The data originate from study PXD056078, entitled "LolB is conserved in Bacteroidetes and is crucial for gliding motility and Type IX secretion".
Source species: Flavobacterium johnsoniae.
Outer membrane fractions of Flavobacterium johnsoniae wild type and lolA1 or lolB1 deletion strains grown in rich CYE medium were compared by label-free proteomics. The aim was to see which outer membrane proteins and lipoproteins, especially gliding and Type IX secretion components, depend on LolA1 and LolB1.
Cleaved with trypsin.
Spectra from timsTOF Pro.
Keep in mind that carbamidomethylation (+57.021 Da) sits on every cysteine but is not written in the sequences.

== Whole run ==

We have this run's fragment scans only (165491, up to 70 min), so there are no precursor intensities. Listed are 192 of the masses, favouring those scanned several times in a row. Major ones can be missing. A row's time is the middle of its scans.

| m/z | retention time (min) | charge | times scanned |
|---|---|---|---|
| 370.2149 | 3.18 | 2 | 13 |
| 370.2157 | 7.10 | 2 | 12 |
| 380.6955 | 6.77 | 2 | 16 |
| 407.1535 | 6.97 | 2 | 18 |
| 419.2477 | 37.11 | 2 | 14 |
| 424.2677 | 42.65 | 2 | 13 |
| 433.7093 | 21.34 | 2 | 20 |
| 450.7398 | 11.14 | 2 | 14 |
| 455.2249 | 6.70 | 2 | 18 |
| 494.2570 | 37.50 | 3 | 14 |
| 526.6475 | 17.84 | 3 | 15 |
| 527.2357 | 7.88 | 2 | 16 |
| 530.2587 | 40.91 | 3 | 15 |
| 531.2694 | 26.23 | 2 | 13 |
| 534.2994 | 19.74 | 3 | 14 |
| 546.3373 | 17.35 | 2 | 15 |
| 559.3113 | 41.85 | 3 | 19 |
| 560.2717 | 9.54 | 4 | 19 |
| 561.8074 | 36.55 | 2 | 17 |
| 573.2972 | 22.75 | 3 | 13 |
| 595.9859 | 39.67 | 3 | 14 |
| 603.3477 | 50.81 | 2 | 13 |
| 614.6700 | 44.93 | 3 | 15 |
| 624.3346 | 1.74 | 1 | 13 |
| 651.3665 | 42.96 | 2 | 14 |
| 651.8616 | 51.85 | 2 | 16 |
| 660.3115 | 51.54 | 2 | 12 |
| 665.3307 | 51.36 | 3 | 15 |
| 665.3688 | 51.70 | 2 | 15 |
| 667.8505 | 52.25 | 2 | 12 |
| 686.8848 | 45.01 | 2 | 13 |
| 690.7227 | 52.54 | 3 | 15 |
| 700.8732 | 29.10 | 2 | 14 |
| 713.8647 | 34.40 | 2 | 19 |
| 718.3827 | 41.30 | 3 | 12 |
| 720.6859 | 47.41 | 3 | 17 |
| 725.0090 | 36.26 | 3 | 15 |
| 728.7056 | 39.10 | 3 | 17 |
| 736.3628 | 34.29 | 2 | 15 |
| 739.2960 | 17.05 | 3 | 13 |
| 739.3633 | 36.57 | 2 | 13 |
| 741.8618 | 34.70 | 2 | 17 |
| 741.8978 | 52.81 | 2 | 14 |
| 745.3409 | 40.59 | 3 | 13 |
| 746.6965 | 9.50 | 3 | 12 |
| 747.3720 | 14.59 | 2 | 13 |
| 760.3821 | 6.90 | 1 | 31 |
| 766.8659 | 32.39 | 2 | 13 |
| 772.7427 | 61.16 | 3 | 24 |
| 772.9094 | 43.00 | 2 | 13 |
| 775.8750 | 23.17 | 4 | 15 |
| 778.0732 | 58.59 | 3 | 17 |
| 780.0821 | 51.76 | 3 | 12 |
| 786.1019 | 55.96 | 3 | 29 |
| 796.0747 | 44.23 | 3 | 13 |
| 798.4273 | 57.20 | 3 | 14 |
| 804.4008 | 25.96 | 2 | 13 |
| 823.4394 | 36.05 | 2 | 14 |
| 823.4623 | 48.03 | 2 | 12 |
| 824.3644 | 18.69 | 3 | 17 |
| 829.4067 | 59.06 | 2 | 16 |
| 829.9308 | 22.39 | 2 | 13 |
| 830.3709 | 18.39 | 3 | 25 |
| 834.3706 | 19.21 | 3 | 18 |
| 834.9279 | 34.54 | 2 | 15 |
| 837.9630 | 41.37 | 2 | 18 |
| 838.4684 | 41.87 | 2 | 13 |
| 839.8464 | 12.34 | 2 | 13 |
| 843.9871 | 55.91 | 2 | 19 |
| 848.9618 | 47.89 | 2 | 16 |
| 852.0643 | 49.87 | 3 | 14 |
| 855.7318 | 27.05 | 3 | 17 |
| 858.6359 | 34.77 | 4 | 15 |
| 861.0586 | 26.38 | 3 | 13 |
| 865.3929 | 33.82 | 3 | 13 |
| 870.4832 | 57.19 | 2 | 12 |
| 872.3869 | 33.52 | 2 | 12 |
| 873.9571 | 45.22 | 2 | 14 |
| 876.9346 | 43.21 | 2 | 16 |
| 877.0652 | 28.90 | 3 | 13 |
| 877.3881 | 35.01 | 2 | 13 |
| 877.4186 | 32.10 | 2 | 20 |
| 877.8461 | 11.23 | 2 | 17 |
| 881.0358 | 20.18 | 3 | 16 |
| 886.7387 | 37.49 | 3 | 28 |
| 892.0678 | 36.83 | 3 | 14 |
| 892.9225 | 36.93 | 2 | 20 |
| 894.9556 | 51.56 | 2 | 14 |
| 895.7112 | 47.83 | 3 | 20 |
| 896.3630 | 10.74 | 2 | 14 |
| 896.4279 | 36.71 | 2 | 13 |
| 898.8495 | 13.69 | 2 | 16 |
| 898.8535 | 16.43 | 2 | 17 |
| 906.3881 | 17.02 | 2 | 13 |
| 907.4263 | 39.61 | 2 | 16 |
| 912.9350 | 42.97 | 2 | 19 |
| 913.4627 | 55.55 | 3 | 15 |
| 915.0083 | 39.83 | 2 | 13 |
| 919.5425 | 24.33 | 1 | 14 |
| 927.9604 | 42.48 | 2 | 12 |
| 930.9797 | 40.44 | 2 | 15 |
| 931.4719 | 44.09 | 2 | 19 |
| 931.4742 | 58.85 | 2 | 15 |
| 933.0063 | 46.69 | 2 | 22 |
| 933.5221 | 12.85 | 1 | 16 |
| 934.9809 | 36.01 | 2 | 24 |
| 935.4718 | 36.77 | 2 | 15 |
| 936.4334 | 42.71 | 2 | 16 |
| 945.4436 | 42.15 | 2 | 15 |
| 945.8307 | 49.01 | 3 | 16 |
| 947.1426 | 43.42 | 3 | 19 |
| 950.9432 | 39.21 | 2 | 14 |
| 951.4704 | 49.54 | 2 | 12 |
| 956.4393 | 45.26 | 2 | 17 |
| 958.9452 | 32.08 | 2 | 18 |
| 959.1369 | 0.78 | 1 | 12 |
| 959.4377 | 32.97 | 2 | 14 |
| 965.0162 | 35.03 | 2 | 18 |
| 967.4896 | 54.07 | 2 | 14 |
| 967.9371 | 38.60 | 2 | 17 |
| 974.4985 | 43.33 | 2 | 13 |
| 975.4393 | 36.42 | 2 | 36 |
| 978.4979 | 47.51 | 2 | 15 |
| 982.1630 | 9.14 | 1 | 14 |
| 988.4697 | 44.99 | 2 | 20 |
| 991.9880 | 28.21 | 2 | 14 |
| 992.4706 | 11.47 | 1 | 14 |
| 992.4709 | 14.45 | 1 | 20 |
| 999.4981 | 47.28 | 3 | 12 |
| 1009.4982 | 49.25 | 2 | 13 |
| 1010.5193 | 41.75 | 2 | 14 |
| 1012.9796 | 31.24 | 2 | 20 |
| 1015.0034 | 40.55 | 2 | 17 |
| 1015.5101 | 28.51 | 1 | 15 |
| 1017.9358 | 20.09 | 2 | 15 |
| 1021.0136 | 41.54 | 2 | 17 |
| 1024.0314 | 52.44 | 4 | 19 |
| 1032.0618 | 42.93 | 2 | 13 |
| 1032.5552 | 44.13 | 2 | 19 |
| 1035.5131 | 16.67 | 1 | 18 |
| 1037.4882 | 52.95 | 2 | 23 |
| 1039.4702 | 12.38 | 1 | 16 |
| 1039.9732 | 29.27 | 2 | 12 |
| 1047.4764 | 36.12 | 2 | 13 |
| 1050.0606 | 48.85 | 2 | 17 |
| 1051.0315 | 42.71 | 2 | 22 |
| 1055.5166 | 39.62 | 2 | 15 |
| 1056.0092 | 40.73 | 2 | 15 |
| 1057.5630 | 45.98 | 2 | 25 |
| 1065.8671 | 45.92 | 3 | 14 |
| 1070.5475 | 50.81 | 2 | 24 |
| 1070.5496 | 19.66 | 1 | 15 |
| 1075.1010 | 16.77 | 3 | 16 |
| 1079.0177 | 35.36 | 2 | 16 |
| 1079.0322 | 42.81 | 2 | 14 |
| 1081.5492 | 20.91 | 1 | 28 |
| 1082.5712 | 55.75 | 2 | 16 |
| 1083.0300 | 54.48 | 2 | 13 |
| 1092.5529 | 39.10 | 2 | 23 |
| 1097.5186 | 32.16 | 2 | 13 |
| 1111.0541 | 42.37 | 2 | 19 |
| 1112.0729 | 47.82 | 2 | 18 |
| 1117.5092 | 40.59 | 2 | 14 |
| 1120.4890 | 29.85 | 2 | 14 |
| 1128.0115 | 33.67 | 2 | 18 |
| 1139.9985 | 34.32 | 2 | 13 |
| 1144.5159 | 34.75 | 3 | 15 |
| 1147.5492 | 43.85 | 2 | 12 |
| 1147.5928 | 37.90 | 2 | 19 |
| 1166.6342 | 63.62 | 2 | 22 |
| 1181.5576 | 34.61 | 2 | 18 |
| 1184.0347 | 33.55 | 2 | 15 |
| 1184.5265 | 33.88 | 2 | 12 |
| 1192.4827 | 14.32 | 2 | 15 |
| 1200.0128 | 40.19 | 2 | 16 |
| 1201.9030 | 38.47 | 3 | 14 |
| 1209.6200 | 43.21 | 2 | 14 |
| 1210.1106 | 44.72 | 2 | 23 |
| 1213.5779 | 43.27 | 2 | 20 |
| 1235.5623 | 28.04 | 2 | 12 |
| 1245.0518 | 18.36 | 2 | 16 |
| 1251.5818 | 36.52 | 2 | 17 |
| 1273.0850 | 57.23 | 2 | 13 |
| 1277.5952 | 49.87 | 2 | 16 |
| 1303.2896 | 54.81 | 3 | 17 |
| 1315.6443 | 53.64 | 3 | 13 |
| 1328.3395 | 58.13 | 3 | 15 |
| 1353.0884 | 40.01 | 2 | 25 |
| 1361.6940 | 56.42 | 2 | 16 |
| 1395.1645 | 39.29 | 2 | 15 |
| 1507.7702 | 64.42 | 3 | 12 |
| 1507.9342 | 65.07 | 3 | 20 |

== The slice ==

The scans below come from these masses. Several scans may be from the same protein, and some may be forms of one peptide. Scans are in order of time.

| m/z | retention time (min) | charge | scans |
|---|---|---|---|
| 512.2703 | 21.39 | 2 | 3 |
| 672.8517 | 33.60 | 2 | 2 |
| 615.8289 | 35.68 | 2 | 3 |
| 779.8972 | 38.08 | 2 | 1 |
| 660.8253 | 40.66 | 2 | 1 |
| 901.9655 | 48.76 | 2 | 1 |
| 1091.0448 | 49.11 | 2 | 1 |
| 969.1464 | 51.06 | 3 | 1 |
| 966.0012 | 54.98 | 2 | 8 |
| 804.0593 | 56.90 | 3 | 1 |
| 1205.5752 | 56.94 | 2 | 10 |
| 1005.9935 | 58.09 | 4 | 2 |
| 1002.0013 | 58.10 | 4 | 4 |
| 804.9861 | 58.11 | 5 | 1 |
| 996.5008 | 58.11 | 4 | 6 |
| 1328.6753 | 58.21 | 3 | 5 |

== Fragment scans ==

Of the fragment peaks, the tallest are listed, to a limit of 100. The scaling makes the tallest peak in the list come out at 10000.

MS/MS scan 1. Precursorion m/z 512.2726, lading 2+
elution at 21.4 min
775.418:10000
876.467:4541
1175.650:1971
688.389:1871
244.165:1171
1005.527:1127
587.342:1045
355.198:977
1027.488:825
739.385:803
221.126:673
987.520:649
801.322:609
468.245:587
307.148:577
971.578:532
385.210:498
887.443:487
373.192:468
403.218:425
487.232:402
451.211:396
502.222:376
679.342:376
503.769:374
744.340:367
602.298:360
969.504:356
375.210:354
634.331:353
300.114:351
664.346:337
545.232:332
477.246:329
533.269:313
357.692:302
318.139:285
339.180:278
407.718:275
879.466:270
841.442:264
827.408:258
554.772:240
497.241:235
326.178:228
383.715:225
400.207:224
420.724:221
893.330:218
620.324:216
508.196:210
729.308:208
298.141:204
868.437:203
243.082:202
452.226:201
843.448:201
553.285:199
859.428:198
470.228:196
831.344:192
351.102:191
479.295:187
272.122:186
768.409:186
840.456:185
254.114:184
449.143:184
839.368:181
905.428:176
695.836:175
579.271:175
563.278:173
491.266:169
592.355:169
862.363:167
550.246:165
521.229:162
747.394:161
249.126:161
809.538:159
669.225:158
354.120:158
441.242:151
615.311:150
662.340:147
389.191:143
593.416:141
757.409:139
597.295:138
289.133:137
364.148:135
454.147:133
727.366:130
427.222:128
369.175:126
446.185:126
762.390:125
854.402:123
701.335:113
Assignments: 221.126 (a2), 244.165 (y2), 249.126 (b2), 318.139 (b3-H2O), 355.198 (y3-H2O), 403.218 (int STTL), 587.342 (y5), 688.389 (y6), 757.409 (y7-H2O), 775.418 (y7), 859.428 (b8-H2O), 876.467 (y8)
Putative IDs:
* FTSTTLEPK - about even, 50%
* FTSTTIEPK - about even, 50%
Leucine and isoleucine cannot be told apart here.
Protein: Uncharacterized protein (Fjoh_3442, A5FEB7)

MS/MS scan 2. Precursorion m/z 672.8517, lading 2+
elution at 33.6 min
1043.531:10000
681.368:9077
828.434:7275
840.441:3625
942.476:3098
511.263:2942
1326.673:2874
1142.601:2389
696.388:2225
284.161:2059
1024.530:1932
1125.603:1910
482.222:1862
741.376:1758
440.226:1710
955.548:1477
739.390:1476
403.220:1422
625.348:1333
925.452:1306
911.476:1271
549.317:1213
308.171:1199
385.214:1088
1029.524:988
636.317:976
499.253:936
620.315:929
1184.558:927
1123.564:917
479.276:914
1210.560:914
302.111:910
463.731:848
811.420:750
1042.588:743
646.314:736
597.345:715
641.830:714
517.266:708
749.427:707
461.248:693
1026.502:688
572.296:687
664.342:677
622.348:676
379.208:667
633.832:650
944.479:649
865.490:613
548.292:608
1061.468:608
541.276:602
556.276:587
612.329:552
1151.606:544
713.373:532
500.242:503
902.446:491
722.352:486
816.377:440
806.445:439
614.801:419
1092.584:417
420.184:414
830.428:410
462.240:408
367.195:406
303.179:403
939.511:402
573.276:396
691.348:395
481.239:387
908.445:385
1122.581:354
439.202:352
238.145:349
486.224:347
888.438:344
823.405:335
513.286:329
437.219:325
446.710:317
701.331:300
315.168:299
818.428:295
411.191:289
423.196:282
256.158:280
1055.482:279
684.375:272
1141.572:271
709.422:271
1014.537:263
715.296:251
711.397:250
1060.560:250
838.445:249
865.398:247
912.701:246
Assignments: 284.161 (b3-H2O), 308.171 (int AHV), 315.168 (int VTN), 379.208 (int GLAH), 385.214 (b4-H2O), 403.220 (b4), 423.196 (y4-NH3), 440.226 (y4), 499.253 (b5-H2O), 500.242 (b5-NH3), 511.263 (y5), 517.266 (b5), 646.314 (b6-H2O), 664.342 (b6), 681.368 (y7), 811.420 (y8-NH3), 828.434 (y8), 888.438 (b9-NH3), 925.452 (y9-NH3), 942.476 (y9), 1024.530 (b10-H2O), 1026.502 (y10-NH3), 1043.531 (y10), 1142.601 (y11)
Putative IDs:
* TTVTNFGLAHVAN - almost certain, 99%
Protein: Uncharacterized protein (Fjoh_3442, A5FEB7)

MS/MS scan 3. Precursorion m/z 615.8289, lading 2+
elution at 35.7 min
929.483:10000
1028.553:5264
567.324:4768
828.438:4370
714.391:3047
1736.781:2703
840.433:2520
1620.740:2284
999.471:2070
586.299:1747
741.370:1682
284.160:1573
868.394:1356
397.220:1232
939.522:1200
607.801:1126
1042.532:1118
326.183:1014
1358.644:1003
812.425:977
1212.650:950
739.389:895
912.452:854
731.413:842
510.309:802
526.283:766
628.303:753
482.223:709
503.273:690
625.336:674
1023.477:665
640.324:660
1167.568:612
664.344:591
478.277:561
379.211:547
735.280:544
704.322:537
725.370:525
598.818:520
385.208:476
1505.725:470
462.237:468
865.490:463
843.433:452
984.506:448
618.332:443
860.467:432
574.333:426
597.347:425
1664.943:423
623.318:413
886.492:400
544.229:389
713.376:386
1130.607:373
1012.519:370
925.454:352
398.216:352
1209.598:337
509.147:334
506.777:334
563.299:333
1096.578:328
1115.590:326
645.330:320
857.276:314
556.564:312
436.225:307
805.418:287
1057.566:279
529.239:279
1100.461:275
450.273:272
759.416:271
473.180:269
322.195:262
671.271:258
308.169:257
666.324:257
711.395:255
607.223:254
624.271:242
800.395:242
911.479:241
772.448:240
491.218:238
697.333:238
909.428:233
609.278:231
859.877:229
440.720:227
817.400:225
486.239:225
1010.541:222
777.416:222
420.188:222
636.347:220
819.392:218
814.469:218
Relative to scan 2, this peptide measures about 114.05 Da lighter. Moved by the same mass: scan 2's y4 to 326.183 (y3 here), y5 to 397.220 (y4 here), y7 to 567.324 (y6 here), y8 to 714.391 (y7 here), y9 to 828.438 (y8 here).
Assignments: 284.160 (b3-H2O), 326.183 (y3), 379.211 (y4-H2O), 385.208 (b4-H2O), 397.220 (y4), 420.188 (int TNFG), 462.237 (int VTNF), 510.309 (y5), 567.324 (y6), 704.322 (b7-NH3), 714.391 (y7), 817.400 (b8-NH3), 828.438 (y8), 911.479 (y9-H2O), 912.452 (y9-NH3), 929.483 (y9), 1010.541 (y10-H2O), 1028.553 (y10), 1042.532 (b10)
Putative IDs:
* TTVTNFGLAHVA - almost certain, 99%
Protein: Uncharacterized protein (Fjoh_3442, A5FEB7)

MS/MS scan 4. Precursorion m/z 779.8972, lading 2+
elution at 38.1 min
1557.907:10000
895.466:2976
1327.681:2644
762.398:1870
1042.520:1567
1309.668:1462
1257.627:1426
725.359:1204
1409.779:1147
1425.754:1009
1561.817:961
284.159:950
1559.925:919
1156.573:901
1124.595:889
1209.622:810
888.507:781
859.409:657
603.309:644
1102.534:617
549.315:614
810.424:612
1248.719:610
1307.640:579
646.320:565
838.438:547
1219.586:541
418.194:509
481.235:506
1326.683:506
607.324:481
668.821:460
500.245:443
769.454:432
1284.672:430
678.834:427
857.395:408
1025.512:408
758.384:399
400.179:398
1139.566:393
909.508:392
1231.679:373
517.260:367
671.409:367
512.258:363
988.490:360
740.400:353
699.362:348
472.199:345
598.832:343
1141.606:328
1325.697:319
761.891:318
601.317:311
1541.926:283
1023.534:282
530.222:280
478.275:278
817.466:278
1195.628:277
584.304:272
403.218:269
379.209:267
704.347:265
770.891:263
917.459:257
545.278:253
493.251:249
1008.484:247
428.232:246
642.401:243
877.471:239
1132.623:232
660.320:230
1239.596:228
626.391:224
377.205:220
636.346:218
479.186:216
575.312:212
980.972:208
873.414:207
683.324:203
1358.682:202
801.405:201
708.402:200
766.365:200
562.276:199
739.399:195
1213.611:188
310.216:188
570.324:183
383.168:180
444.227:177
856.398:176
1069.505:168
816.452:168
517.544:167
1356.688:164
Relative to scan 2, this peptide measures about 214.09 Da heavier. The peaks in common include that scan's b4 and b5. Moved by the same mass: scan 2's y5 to 725.359 (y7 here), y7 to 895.466 (y9 here), y9 to 1156.573 (y11 here), y10 to 1257.627 (y12 here), y11 to 1356.688 (y13 here).
Assignments: 284.159 (b3-H2O), 379.209 (int GLAH), 400.179 (y4-H2O), 403.218 (b4), 418.194 (y4), 500.245 (b5-NH3), 517.260 (b5), 646.320 (b6-H2O), 725.359 (y7), 770.891 (precursor-H2O++), 838.438 (y8), 895.466 (y9), 1025.512 (b10-NH3), 1042.520 (b10), 1124.595 (b11-NH3), 1139.566 (y11-NH3), 1141.606 (b11), 1156.573 (y11), 1195.628 (b12-NH3), 1239.596 (y12-H2O), 1257.627 (y12), 1309.668 (b13-NH3), 1326.683 (b13), 1356.688 (y13), 1425.754 (b14)
Putative IDs:
* TTVTNFGLAHVANVD - almost certain, 99%
Protein: Uncharacterized protein (Fjoh_3442, A5FEB7)

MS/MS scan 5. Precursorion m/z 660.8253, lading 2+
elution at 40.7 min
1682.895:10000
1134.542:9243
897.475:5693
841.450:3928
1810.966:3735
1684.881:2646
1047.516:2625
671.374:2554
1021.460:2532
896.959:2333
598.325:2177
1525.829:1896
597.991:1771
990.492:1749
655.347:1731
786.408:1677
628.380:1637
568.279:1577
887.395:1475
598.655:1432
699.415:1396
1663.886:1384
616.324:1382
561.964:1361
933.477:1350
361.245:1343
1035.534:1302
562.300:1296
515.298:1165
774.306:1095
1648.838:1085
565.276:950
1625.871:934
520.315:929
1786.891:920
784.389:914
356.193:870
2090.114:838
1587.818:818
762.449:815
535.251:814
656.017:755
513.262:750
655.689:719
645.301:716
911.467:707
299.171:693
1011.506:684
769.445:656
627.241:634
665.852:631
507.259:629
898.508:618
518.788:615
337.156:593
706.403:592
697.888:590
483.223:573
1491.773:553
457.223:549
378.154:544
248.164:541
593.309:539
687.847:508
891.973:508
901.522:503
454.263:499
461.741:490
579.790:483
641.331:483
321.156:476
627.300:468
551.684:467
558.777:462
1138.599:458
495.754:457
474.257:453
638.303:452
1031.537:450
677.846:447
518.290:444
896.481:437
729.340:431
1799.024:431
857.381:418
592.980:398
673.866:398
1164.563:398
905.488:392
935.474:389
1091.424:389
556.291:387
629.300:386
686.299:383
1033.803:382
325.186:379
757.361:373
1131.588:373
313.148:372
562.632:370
Assignments: 248.164 (y2), 313.148 (b4-H2O), 361.245 (y3), 495.754 (y8++), 507.259 (a6), 535.251 (b6), 558.777 (y10-H2O++), 671.374 (y5), 786.408 (y6), 933.477 (y7), 990.492 (y8), 1047.516 (y9), 1134.542 (y10)
Putative IDs:
* SVSGGFDYFITK - almost certain, 99%
Protein: Uncharacterized protein (Fjoh_3442, A5FEB7)

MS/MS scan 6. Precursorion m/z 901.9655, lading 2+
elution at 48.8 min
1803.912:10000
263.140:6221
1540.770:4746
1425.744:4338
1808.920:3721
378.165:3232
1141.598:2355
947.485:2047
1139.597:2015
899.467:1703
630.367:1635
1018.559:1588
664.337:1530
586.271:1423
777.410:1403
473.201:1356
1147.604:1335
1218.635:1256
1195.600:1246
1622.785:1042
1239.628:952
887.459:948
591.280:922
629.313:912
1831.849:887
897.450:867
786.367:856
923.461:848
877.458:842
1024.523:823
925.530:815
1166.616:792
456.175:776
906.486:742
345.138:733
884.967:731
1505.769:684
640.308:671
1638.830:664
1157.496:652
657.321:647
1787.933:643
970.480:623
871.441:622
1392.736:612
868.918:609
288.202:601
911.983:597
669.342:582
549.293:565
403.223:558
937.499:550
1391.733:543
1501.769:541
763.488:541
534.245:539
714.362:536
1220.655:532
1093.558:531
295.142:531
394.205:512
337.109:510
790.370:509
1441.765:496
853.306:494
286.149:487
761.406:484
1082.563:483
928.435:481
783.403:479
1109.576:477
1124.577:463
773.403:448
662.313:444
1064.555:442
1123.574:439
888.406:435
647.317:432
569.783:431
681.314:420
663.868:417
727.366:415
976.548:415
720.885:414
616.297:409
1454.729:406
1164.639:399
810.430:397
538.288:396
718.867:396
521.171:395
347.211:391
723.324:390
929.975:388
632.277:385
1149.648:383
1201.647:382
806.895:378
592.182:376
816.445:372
Compared with scan 4, the neutral mass is about 244.14 Da heavier. Recurring here: scan 4's b4, b11 and b14. Shifted by that mass: that scan's y8 to 1082.563 (y10 here), y9 to 1139.597 (y11 here), y12 to 1501.769 (y14 here).
Assignments: 263.140 (y2), 378.165 (y3), 403.223 (b4), 591.280 (y5), 662.313 (y6), 664.337 (b6), 887.459 (b9-H2O), 1024.523 (b10-H2O), 1064.555 (y10-H2O), 1082.563 (y10), 1123.574 (b11-H2O), 1124.577 (b11-NH3), 1139.597 (y11), 1141.598 (b11), 1195.600 (b12-NH3), 1425.744 (b14), 1501.769 (y14), 1540.770 (b15)
Putative IDs:
* TTVTNFGLAHVANVDPF - almost certain, 99%
Protein: Uncharacterized protein (Fjoh_3442, A5FEB7)

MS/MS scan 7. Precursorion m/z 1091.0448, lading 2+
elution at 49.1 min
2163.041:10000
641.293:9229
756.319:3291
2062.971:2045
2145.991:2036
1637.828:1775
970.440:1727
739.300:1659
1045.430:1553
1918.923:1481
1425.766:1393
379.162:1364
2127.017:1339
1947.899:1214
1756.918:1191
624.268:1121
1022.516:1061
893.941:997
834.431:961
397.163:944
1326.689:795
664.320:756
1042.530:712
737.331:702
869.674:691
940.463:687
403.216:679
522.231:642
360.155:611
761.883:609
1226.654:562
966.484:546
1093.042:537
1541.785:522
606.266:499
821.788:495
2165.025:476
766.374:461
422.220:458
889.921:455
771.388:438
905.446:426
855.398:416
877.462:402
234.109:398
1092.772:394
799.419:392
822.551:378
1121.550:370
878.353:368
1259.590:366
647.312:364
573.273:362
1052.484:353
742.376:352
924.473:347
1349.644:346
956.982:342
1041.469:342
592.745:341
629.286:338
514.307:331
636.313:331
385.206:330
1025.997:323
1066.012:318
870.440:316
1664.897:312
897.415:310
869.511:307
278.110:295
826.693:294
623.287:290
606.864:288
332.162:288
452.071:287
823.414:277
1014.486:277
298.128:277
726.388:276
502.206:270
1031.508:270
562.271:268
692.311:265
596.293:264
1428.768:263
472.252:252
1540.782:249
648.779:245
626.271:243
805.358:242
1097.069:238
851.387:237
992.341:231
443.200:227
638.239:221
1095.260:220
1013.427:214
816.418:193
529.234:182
Relative to scan 6, the neutral mass is about 378.16 Da heavier. The peaks in common include that scan's b4, b14 and b15. Moved by the same mass: that scan's y2 to 641.293 (y5 here), y3 to 756.319 (y6 here).
Assignments: 234.109 (y2), 360.155 (int DPF), 379.162 (y3-H2O), 385.206 (b4-H2O), 403.216 (b4), 522.231 (int PFYN), 623.287 (y5-H2O), 624.268 (y5-NH3), 641.293 (y5), 647.312 (b6-NH3), 664.320 (b6), 739.300 (y6-NH3), 756.319 (y6), 761.883 (b15-H2O++), 816.418 (b8-H2O), 834.431 (b8), 855.398 (y7), 889.921 (y16++), 940.463 (y17++), 1022.516 (b19-H2O++), 1031.508 (b19++), 1042.530 (b10), 1259.590 (y11-NH3), 1326.689 (b13), 1425.766 (b14), 1540.782 (b15), 1637.828 (b16), 2062.971 (y19-NH3)
Putative IDs:
* TTVTNFGLAHVANVDPFYNT - almost certain, 99%
Protein: Uncharacterized protein (Fjoh_3442, A5FEB7)

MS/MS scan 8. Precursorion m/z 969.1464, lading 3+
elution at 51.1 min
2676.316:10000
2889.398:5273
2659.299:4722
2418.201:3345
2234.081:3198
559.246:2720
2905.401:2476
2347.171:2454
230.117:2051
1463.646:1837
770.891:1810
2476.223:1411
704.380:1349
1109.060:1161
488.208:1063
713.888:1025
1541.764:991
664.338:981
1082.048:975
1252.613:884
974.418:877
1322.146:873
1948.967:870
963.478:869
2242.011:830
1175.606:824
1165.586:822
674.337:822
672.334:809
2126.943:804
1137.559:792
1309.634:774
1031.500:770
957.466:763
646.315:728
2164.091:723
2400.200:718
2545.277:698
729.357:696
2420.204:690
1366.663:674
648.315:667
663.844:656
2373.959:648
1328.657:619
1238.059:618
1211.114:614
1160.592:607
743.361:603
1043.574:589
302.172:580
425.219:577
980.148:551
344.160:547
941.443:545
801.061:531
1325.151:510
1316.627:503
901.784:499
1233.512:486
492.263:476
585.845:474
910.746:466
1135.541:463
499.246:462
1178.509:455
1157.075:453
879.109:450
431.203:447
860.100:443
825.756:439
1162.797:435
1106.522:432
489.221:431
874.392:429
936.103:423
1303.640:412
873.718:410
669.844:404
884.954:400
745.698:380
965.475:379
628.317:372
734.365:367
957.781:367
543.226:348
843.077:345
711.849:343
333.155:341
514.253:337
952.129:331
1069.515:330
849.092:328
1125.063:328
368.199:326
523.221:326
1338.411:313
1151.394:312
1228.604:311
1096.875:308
Assignments: 230.117 (y2), 302.172 (b3), 344.160 (y3), 488.208 (y5), 499.246 (b5-H2O), 523.221 (int DPFY), 559.246 (y6), 646.315 (b6-H2O), 663.844 (b13++), 664.338 (b6), 672.334 (y7), 704.380 (b14-H2O++), 743.361 (y8), 770.891 (b15++), 941.443 (y10-NH3), 963.478 (precursor-NH3+++), 965.475 (b18-H2O++), 1031.500 (b19++), 1082.048 (b20++), 1165.586 (b22-NH3++), 1309.634 (b13-NH3), 1463.646 (y14-NH3), 2234.081 (b21), 2347.171 (b22), 2400.200 (b23-H2O), 2418.201 (b23), 2545.277 (b25-NH3), 2659.299 (b26-NH3), 2676.316 (b26), 2905.401 (precursor)
Putative IDs:
* TTVTNFGLAHVANVDPFYNTALAGSNPN - highly likely, 90%
Protein: Uncharacterized protein (Fjoh_3442, A5FEB7)

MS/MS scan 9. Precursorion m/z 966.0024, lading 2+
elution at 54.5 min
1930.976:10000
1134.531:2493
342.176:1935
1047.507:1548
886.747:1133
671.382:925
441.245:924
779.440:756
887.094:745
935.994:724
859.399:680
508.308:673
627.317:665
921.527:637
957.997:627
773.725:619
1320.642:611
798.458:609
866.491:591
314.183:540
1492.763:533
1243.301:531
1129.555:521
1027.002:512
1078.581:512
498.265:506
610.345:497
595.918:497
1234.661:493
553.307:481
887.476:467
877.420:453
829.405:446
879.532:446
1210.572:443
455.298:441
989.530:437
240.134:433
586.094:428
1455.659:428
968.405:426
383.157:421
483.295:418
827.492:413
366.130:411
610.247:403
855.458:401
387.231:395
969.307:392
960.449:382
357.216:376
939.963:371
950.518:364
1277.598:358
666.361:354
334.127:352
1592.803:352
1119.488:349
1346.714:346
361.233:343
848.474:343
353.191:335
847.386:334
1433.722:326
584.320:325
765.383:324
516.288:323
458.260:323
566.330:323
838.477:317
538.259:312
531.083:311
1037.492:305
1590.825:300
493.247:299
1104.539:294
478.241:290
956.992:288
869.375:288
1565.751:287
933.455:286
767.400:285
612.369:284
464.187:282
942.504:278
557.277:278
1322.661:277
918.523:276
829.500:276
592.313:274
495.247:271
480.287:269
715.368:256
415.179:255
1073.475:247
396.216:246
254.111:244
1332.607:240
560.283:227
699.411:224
Relative to scan 5, the neutral mass is about 610.35 Da heavier. Recurring here: scan 5's y5, y9 and y10.
Assignments: 314.183 (a3), 342.176 (b3), 441.245 (b4), 498.265 (b5), 508.308 (y4), 671.382 (y5), 779.440 (b8-H2O), 933.455 (y7), 956.992 (precursor-H2O++), 1047.507 (y9), 1134.531 (y10), 1320.642 (y12), 1433.722 (y13), 1930.976 (precursor)
Putative IDs:
* VNQVGLSVSGGFDYFITK - almost certain, 99%
Protein: Uncharacterized protein (Fjoh_3442, A5FEB7)

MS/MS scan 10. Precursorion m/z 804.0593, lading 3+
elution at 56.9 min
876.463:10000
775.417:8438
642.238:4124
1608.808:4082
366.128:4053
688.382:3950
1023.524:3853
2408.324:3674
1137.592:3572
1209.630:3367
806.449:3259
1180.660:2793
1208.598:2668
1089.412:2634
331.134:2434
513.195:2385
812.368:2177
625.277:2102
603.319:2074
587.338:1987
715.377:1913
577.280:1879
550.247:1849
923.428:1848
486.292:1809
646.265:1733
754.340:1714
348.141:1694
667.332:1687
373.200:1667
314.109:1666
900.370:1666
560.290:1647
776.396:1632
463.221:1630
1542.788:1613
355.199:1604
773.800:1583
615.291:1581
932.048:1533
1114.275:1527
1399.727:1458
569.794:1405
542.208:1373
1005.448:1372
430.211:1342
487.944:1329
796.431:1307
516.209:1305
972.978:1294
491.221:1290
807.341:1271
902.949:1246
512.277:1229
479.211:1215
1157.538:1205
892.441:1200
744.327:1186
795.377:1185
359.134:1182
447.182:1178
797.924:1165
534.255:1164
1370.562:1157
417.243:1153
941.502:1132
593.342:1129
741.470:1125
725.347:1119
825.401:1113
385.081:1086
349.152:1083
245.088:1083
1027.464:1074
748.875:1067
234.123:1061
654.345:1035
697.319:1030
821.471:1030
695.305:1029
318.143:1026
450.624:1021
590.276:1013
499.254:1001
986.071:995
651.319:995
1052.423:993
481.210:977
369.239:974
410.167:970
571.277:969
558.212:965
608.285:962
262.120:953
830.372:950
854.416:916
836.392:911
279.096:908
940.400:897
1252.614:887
Assignments: 234.123 (a2), 245.088 (b2-NH3), 262.120 (b2), 331.134 (b3-H2O), 349.152 (b3), 355.199 (y3-H2O), 366.128 (int SYD), 430.211 (b4-H2O), 463.221 (int FSVE), 479.211 (int SYDL), 486.292 (y4), 512.277 (y9++), 513.195 (int FSYD), 560.290 (y10-H2O++), 587.338 (y5), 688.382 (y6), 775.417 (y7), 876.463 (y8), 972.978 (y17-H2O++), 1023.524 (y9), 1137.592 (y10), 1208.598 (y11)
Putative IDs:
* NFSVEFSYDLANFTSTTLEPK - more likely than not, 80%
* NFSVEFSYDLANFTSTTIEPK - less likely, 15%
Leucine and isoleucine cannot be told apart here.
Protein: Uncharacterized protein (Fjoh_3442, A5FEB7)

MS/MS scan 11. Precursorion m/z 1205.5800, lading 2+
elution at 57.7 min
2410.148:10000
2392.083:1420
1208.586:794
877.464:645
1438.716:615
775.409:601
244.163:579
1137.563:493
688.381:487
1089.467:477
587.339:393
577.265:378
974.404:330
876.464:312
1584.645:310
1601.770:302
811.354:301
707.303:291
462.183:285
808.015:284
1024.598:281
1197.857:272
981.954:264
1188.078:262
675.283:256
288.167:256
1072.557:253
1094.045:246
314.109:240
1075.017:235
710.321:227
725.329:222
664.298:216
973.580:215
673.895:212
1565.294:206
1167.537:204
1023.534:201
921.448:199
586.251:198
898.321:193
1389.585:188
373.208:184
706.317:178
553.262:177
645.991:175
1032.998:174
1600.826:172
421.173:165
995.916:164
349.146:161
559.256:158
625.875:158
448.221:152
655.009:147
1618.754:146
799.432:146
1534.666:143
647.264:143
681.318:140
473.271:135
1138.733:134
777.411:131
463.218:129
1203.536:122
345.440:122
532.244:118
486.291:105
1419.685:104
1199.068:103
Assignments: 244.163 (y2), 349.146 (b3), 373.208 (y3), 448.221 (b4), 463.218 (int FSVE), 486.291 (y4), 559.256 (b5-H2O), 577.265 (b5), 587.339 (y5), 688.381 (y6), 706.317 (b6-H2O), 707.303 (b6-NH3), 775.409 (y7), 811.354 (b7), 876.464 (y8), 981.954 (y17++), 1023.534 (y9), 1075.017 (y19++), 1089.467 (b9), 1137.563 (y10), 1419.685 (y13-NH3), 1534.666 (b13), 2410.148 (precursor)
Putative IDs:
* NFSVEFSYDLANFTSTTLEPK - more likely than not, 80%
* NFSVEFSYDLANFTSTTIEPK - less likely, 15%
Leucine and isoleucine cannot be told apart here.
Protein: Uncharacterized protein (Fjoh_3442, A5FEB7)

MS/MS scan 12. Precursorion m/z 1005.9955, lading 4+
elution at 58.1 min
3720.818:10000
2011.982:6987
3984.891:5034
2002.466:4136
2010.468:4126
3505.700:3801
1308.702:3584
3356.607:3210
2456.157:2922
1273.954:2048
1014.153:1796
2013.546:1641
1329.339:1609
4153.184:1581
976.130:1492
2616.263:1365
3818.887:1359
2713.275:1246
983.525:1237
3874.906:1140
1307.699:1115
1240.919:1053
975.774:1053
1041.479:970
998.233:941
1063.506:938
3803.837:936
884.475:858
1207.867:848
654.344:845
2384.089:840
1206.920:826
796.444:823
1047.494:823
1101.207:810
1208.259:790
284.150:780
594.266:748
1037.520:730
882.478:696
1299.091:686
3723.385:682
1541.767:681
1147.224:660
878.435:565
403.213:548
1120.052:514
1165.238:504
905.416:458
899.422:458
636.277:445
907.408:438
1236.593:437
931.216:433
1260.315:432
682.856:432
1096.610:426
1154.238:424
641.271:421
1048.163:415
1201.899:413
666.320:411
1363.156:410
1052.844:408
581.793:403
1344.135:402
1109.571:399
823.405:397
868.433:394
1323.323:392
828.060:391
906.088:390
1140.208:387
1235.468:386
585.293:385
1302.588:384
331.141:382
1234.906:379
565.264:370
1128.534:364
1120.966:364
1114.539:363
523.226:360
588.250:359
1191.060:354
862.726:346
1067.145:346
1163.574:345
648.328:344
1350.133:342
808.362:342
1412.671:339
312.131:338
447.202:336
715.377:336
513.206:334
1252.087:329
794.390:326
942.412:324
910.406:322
Assignments: -
Putative IDs: no confident match

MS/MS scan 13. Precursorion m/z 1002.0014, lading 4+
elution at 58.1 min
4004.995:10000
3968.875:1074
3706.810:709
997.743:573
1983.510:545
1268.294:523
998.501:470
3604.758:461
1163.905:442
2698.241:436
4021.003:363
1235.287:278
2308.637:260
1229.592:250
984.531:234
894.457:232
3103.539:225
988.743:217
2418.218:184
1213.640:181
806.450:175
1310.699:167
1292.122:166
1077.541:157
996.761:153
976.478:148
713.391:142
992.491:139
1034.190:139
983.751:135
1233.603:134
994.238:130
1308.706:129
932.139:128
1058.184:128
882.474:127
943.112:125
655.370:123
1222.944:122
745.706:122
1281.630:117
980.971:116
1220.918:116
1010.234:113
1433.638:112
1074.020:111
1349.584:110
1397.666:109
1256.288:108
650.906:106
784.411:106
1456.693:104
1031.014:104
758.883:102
Assignments: 713.391 (b14++), 882.474 (y8), 976.478 (b18-H2O++), 997.743 (precursor-NH3++++), 1034.190 (y29+++), 1235.287 (y35+++), 1268.294 (y36+++), 1281.630 (y24-H2O++), 2698.241 (b26), 4004.995 (precursor)
Putative IDs:
* TTVTNFGLAHVANVDPFYNTALAGSNPNLTSPLSFGFK plus a sodium ion in place of a proton (+21.982 Da), site not determined - about even, 40%
* NNFKTTDSLFFKPQMFRDAQIGM[+15.9949]QHSIPISTNFK - less likely, 5%
* something unlisted - about even, 55%
Another sequence also explains some of the peaks.
Protein: Uncharacterized protein (Fjoh_3442, A5FEB7), if the peptide is right

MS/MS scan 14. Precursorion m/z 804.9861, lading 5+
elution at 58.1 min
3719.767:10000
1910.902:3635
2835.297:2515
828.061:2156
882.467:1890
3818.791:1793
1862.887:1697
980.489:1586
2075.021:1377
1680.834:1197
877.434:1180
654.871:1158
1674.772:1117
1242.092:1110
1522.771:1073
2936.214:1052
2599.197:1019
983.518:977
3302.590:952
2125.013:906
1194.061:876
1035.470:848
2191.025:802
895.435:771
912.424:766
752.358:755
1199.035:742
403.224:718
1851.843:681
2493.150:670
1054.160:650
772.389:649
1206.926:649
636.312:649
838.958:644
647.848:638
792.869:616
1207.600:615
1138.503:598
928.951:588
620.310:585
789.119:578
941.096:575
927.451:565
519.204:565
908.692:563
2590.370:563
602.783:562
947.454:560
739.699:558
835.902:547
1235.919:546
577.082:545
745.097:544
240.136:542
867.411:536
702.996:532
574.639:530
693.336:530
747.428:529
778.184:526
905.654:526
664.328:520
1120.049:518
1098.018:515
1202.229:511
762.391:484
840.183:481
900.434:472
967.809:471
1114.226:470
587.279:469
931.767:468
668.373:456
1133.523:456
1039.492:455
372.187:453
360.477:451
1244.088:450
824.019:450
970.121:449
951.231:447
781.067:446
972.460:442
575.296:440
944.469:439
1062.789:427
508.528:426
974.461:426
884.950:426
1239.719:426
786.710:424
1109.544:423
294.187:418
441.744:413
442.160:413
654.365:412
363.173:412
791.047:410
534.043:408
Assignments: -
Putative IDs: not identified

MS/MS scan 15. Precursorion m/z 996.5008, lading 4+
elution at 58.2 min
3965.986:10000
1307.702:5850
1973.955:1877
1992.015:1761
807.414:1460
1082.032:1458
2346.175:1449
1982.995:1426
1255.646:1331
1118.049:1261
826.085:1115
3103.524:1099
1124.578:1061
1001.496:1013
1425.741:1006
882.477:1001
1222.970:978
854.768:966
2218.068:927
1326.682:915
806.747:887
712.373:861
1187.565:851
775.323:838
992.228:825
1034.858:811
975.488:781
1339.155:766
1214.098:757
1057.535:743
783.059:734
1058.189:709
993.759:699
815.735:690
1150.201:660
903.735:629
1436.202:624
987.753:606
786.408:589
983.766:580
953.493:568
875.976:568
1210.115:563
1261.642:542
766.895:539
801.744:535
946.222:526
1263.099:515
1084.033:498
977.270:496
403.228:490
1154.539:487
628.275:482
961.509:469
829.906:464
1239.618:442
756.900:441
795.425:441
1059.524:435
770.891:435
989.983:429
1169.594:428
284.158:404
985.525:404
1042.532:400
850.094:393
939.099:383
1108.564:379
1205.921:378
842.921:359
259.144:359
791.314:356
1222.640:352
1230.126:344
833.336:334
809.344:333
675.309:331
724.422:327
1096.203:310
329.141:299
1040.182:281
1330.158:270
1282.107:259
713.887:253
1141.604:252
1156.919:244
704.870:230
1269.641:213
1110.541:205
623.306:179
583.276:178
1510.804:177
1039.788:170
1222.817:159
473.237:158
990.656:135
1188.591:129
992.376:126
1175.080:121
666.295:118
Relative to scan 8, the neutral mass is about 1077.56 Da heavier. Recurring here: scan 8's b15++ and b20++. Moved by the same mass: that scan's y2 to 1307.702 (y12 here).
Assignments: 284.158 (b3-H2O), 704.870 (b14-NH3++), 770.891 (b15++), 882.477 (y8), 961.509 (y19++), 1042.532 (b10), 1082.032 (b20++), 1124.578 (b11-NH3), 1141.604 (b11), 1307.702 (y12), 1326.682 (b13), 1330.158 (b26-NH3++), 1425.741 (b14), 1992.015 (precursor++), 2346.175 (y22)
Putative IDs:
* TTVTNFGLAHVANVDPFYNTALAGSNPNLTSPLSFGFK - highly likely, 90%
Protein: Uncharacterized protein (Fjoh_3442, A5FEB7)

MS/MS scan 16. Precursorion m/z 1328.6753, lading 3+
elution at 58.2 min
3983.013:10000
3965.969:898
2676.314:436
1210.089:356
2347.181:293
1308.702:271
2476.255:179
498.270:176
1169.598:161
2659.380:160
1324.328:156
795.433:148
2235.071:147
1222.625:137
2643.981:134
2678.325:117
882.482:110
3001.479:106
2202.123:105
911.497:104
Assignments: 498.270 (y4), 795.433 (y7), 882.482 (y8), 1222.625 (y23++), 1308.702 (y12), 2347.181 (b22), 2676.314 (b26), 3001.479 (b29)
Putative IDs:
* TTVTNFGLAHVANVDPFYNTALAGSNPN[+0.9840]LTSPLSFGFK - less likely, 25%
* TTVTNFGLAHVANVDPFYN[+0.9840]TALAGSNPNLTSPLSFGFK - less likely, 15%
* TTVTNFGLAHVANVDPFYNTALAGSNPNLTSPLSFGFK selected as M+1 - less likely, 10%
* something unlisted - about even, 50%
Protein: Uncharacterized protein (Fjoh_3442, A5FEB7), if the peptide is right

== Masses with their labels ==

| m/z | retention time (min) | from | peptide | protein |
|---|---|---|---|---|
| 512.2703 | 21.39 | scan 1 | FTSTTLEPK (I or L uncertain) | Uncharacterized protein (A5FEB7) |
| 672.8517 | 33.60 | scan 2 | TTVTNFGLAHVAN | Uncharacterized protein (A5FEB7) |
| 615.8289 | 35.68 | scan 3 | TTVTNFGLAHVA | Uncharacterized protein (A5FEB7) |
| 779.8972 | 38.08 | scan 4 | TTVTNFGLAHVANVD | Uncharacterized protein (A5FEB7) |
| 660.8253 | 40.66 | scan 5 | SVSGGFDYFITK | Uncharacterized protein (A5FEB7) |
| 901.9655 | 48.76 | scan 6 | TTVTNFGLAHVANVDPF | Uncharacterized protein (A5FEB7) |
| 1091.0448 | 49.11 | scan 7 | TTVTNFGLAHVANVDPFYNT | Uncharacterized protein (A5FEB7) |
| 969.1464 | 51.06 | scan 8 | TTVTNFGLAHVANVDPFYNTALAGSNPN | Uncharacterized protein (A5FEB7) |
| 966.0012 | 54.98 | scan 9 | VNQVGLSVSGGFDYFITK | Uncharacterized protein (A5FEB7) |
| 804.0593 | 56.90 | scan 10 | NFSVEFSYDLANFTSTTLEPK (I or L uncertain) | Uncharacterized protein (A5FEB7) |
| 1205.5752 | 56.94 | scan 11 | NFSVEFSYDLANFTSTTLEPK (I or L uncertain) | Uncharacterized protein (A5FEB7) |
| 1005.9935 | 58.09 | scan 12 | unknown | - |
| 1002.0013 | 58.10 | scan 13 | TTVTNFGLAHVANVDPFYNTALAGSNPNLTSPLSFGFK, carrying a sodium ion in place of a proton (+21.982 Da) at an undetermined site (only a guess) | Uncharacterized protein (A5FEB7), if the peptide is right |
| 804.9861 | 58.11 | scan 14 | unknown | - |
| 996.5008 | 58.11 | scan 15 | TTVTNFGLAHVANVDPFYNTALAGSNPNLTSPLSFGFK | Uncharacterized protein (A5FEB7) |
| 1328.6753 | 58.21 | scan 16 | TTVTNFGLAHVANVDPFYNTALAGSNPN[+0.9840]LTSPLSFGFK (only a guess) | Uncharacterized protein (A5FEB7), if the peptide is right |

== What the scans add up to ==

- Scans 1, 2, 3, 4, 5, 6, 7, 8, 9, 10, 11 and 15: 11 peptides of Uncharacterized protein (Fjoh_3442, A5FEB7). These scans cover residues 129-167 and 172-209 of its 212 residues. Scans 13 and 16 may belong here too.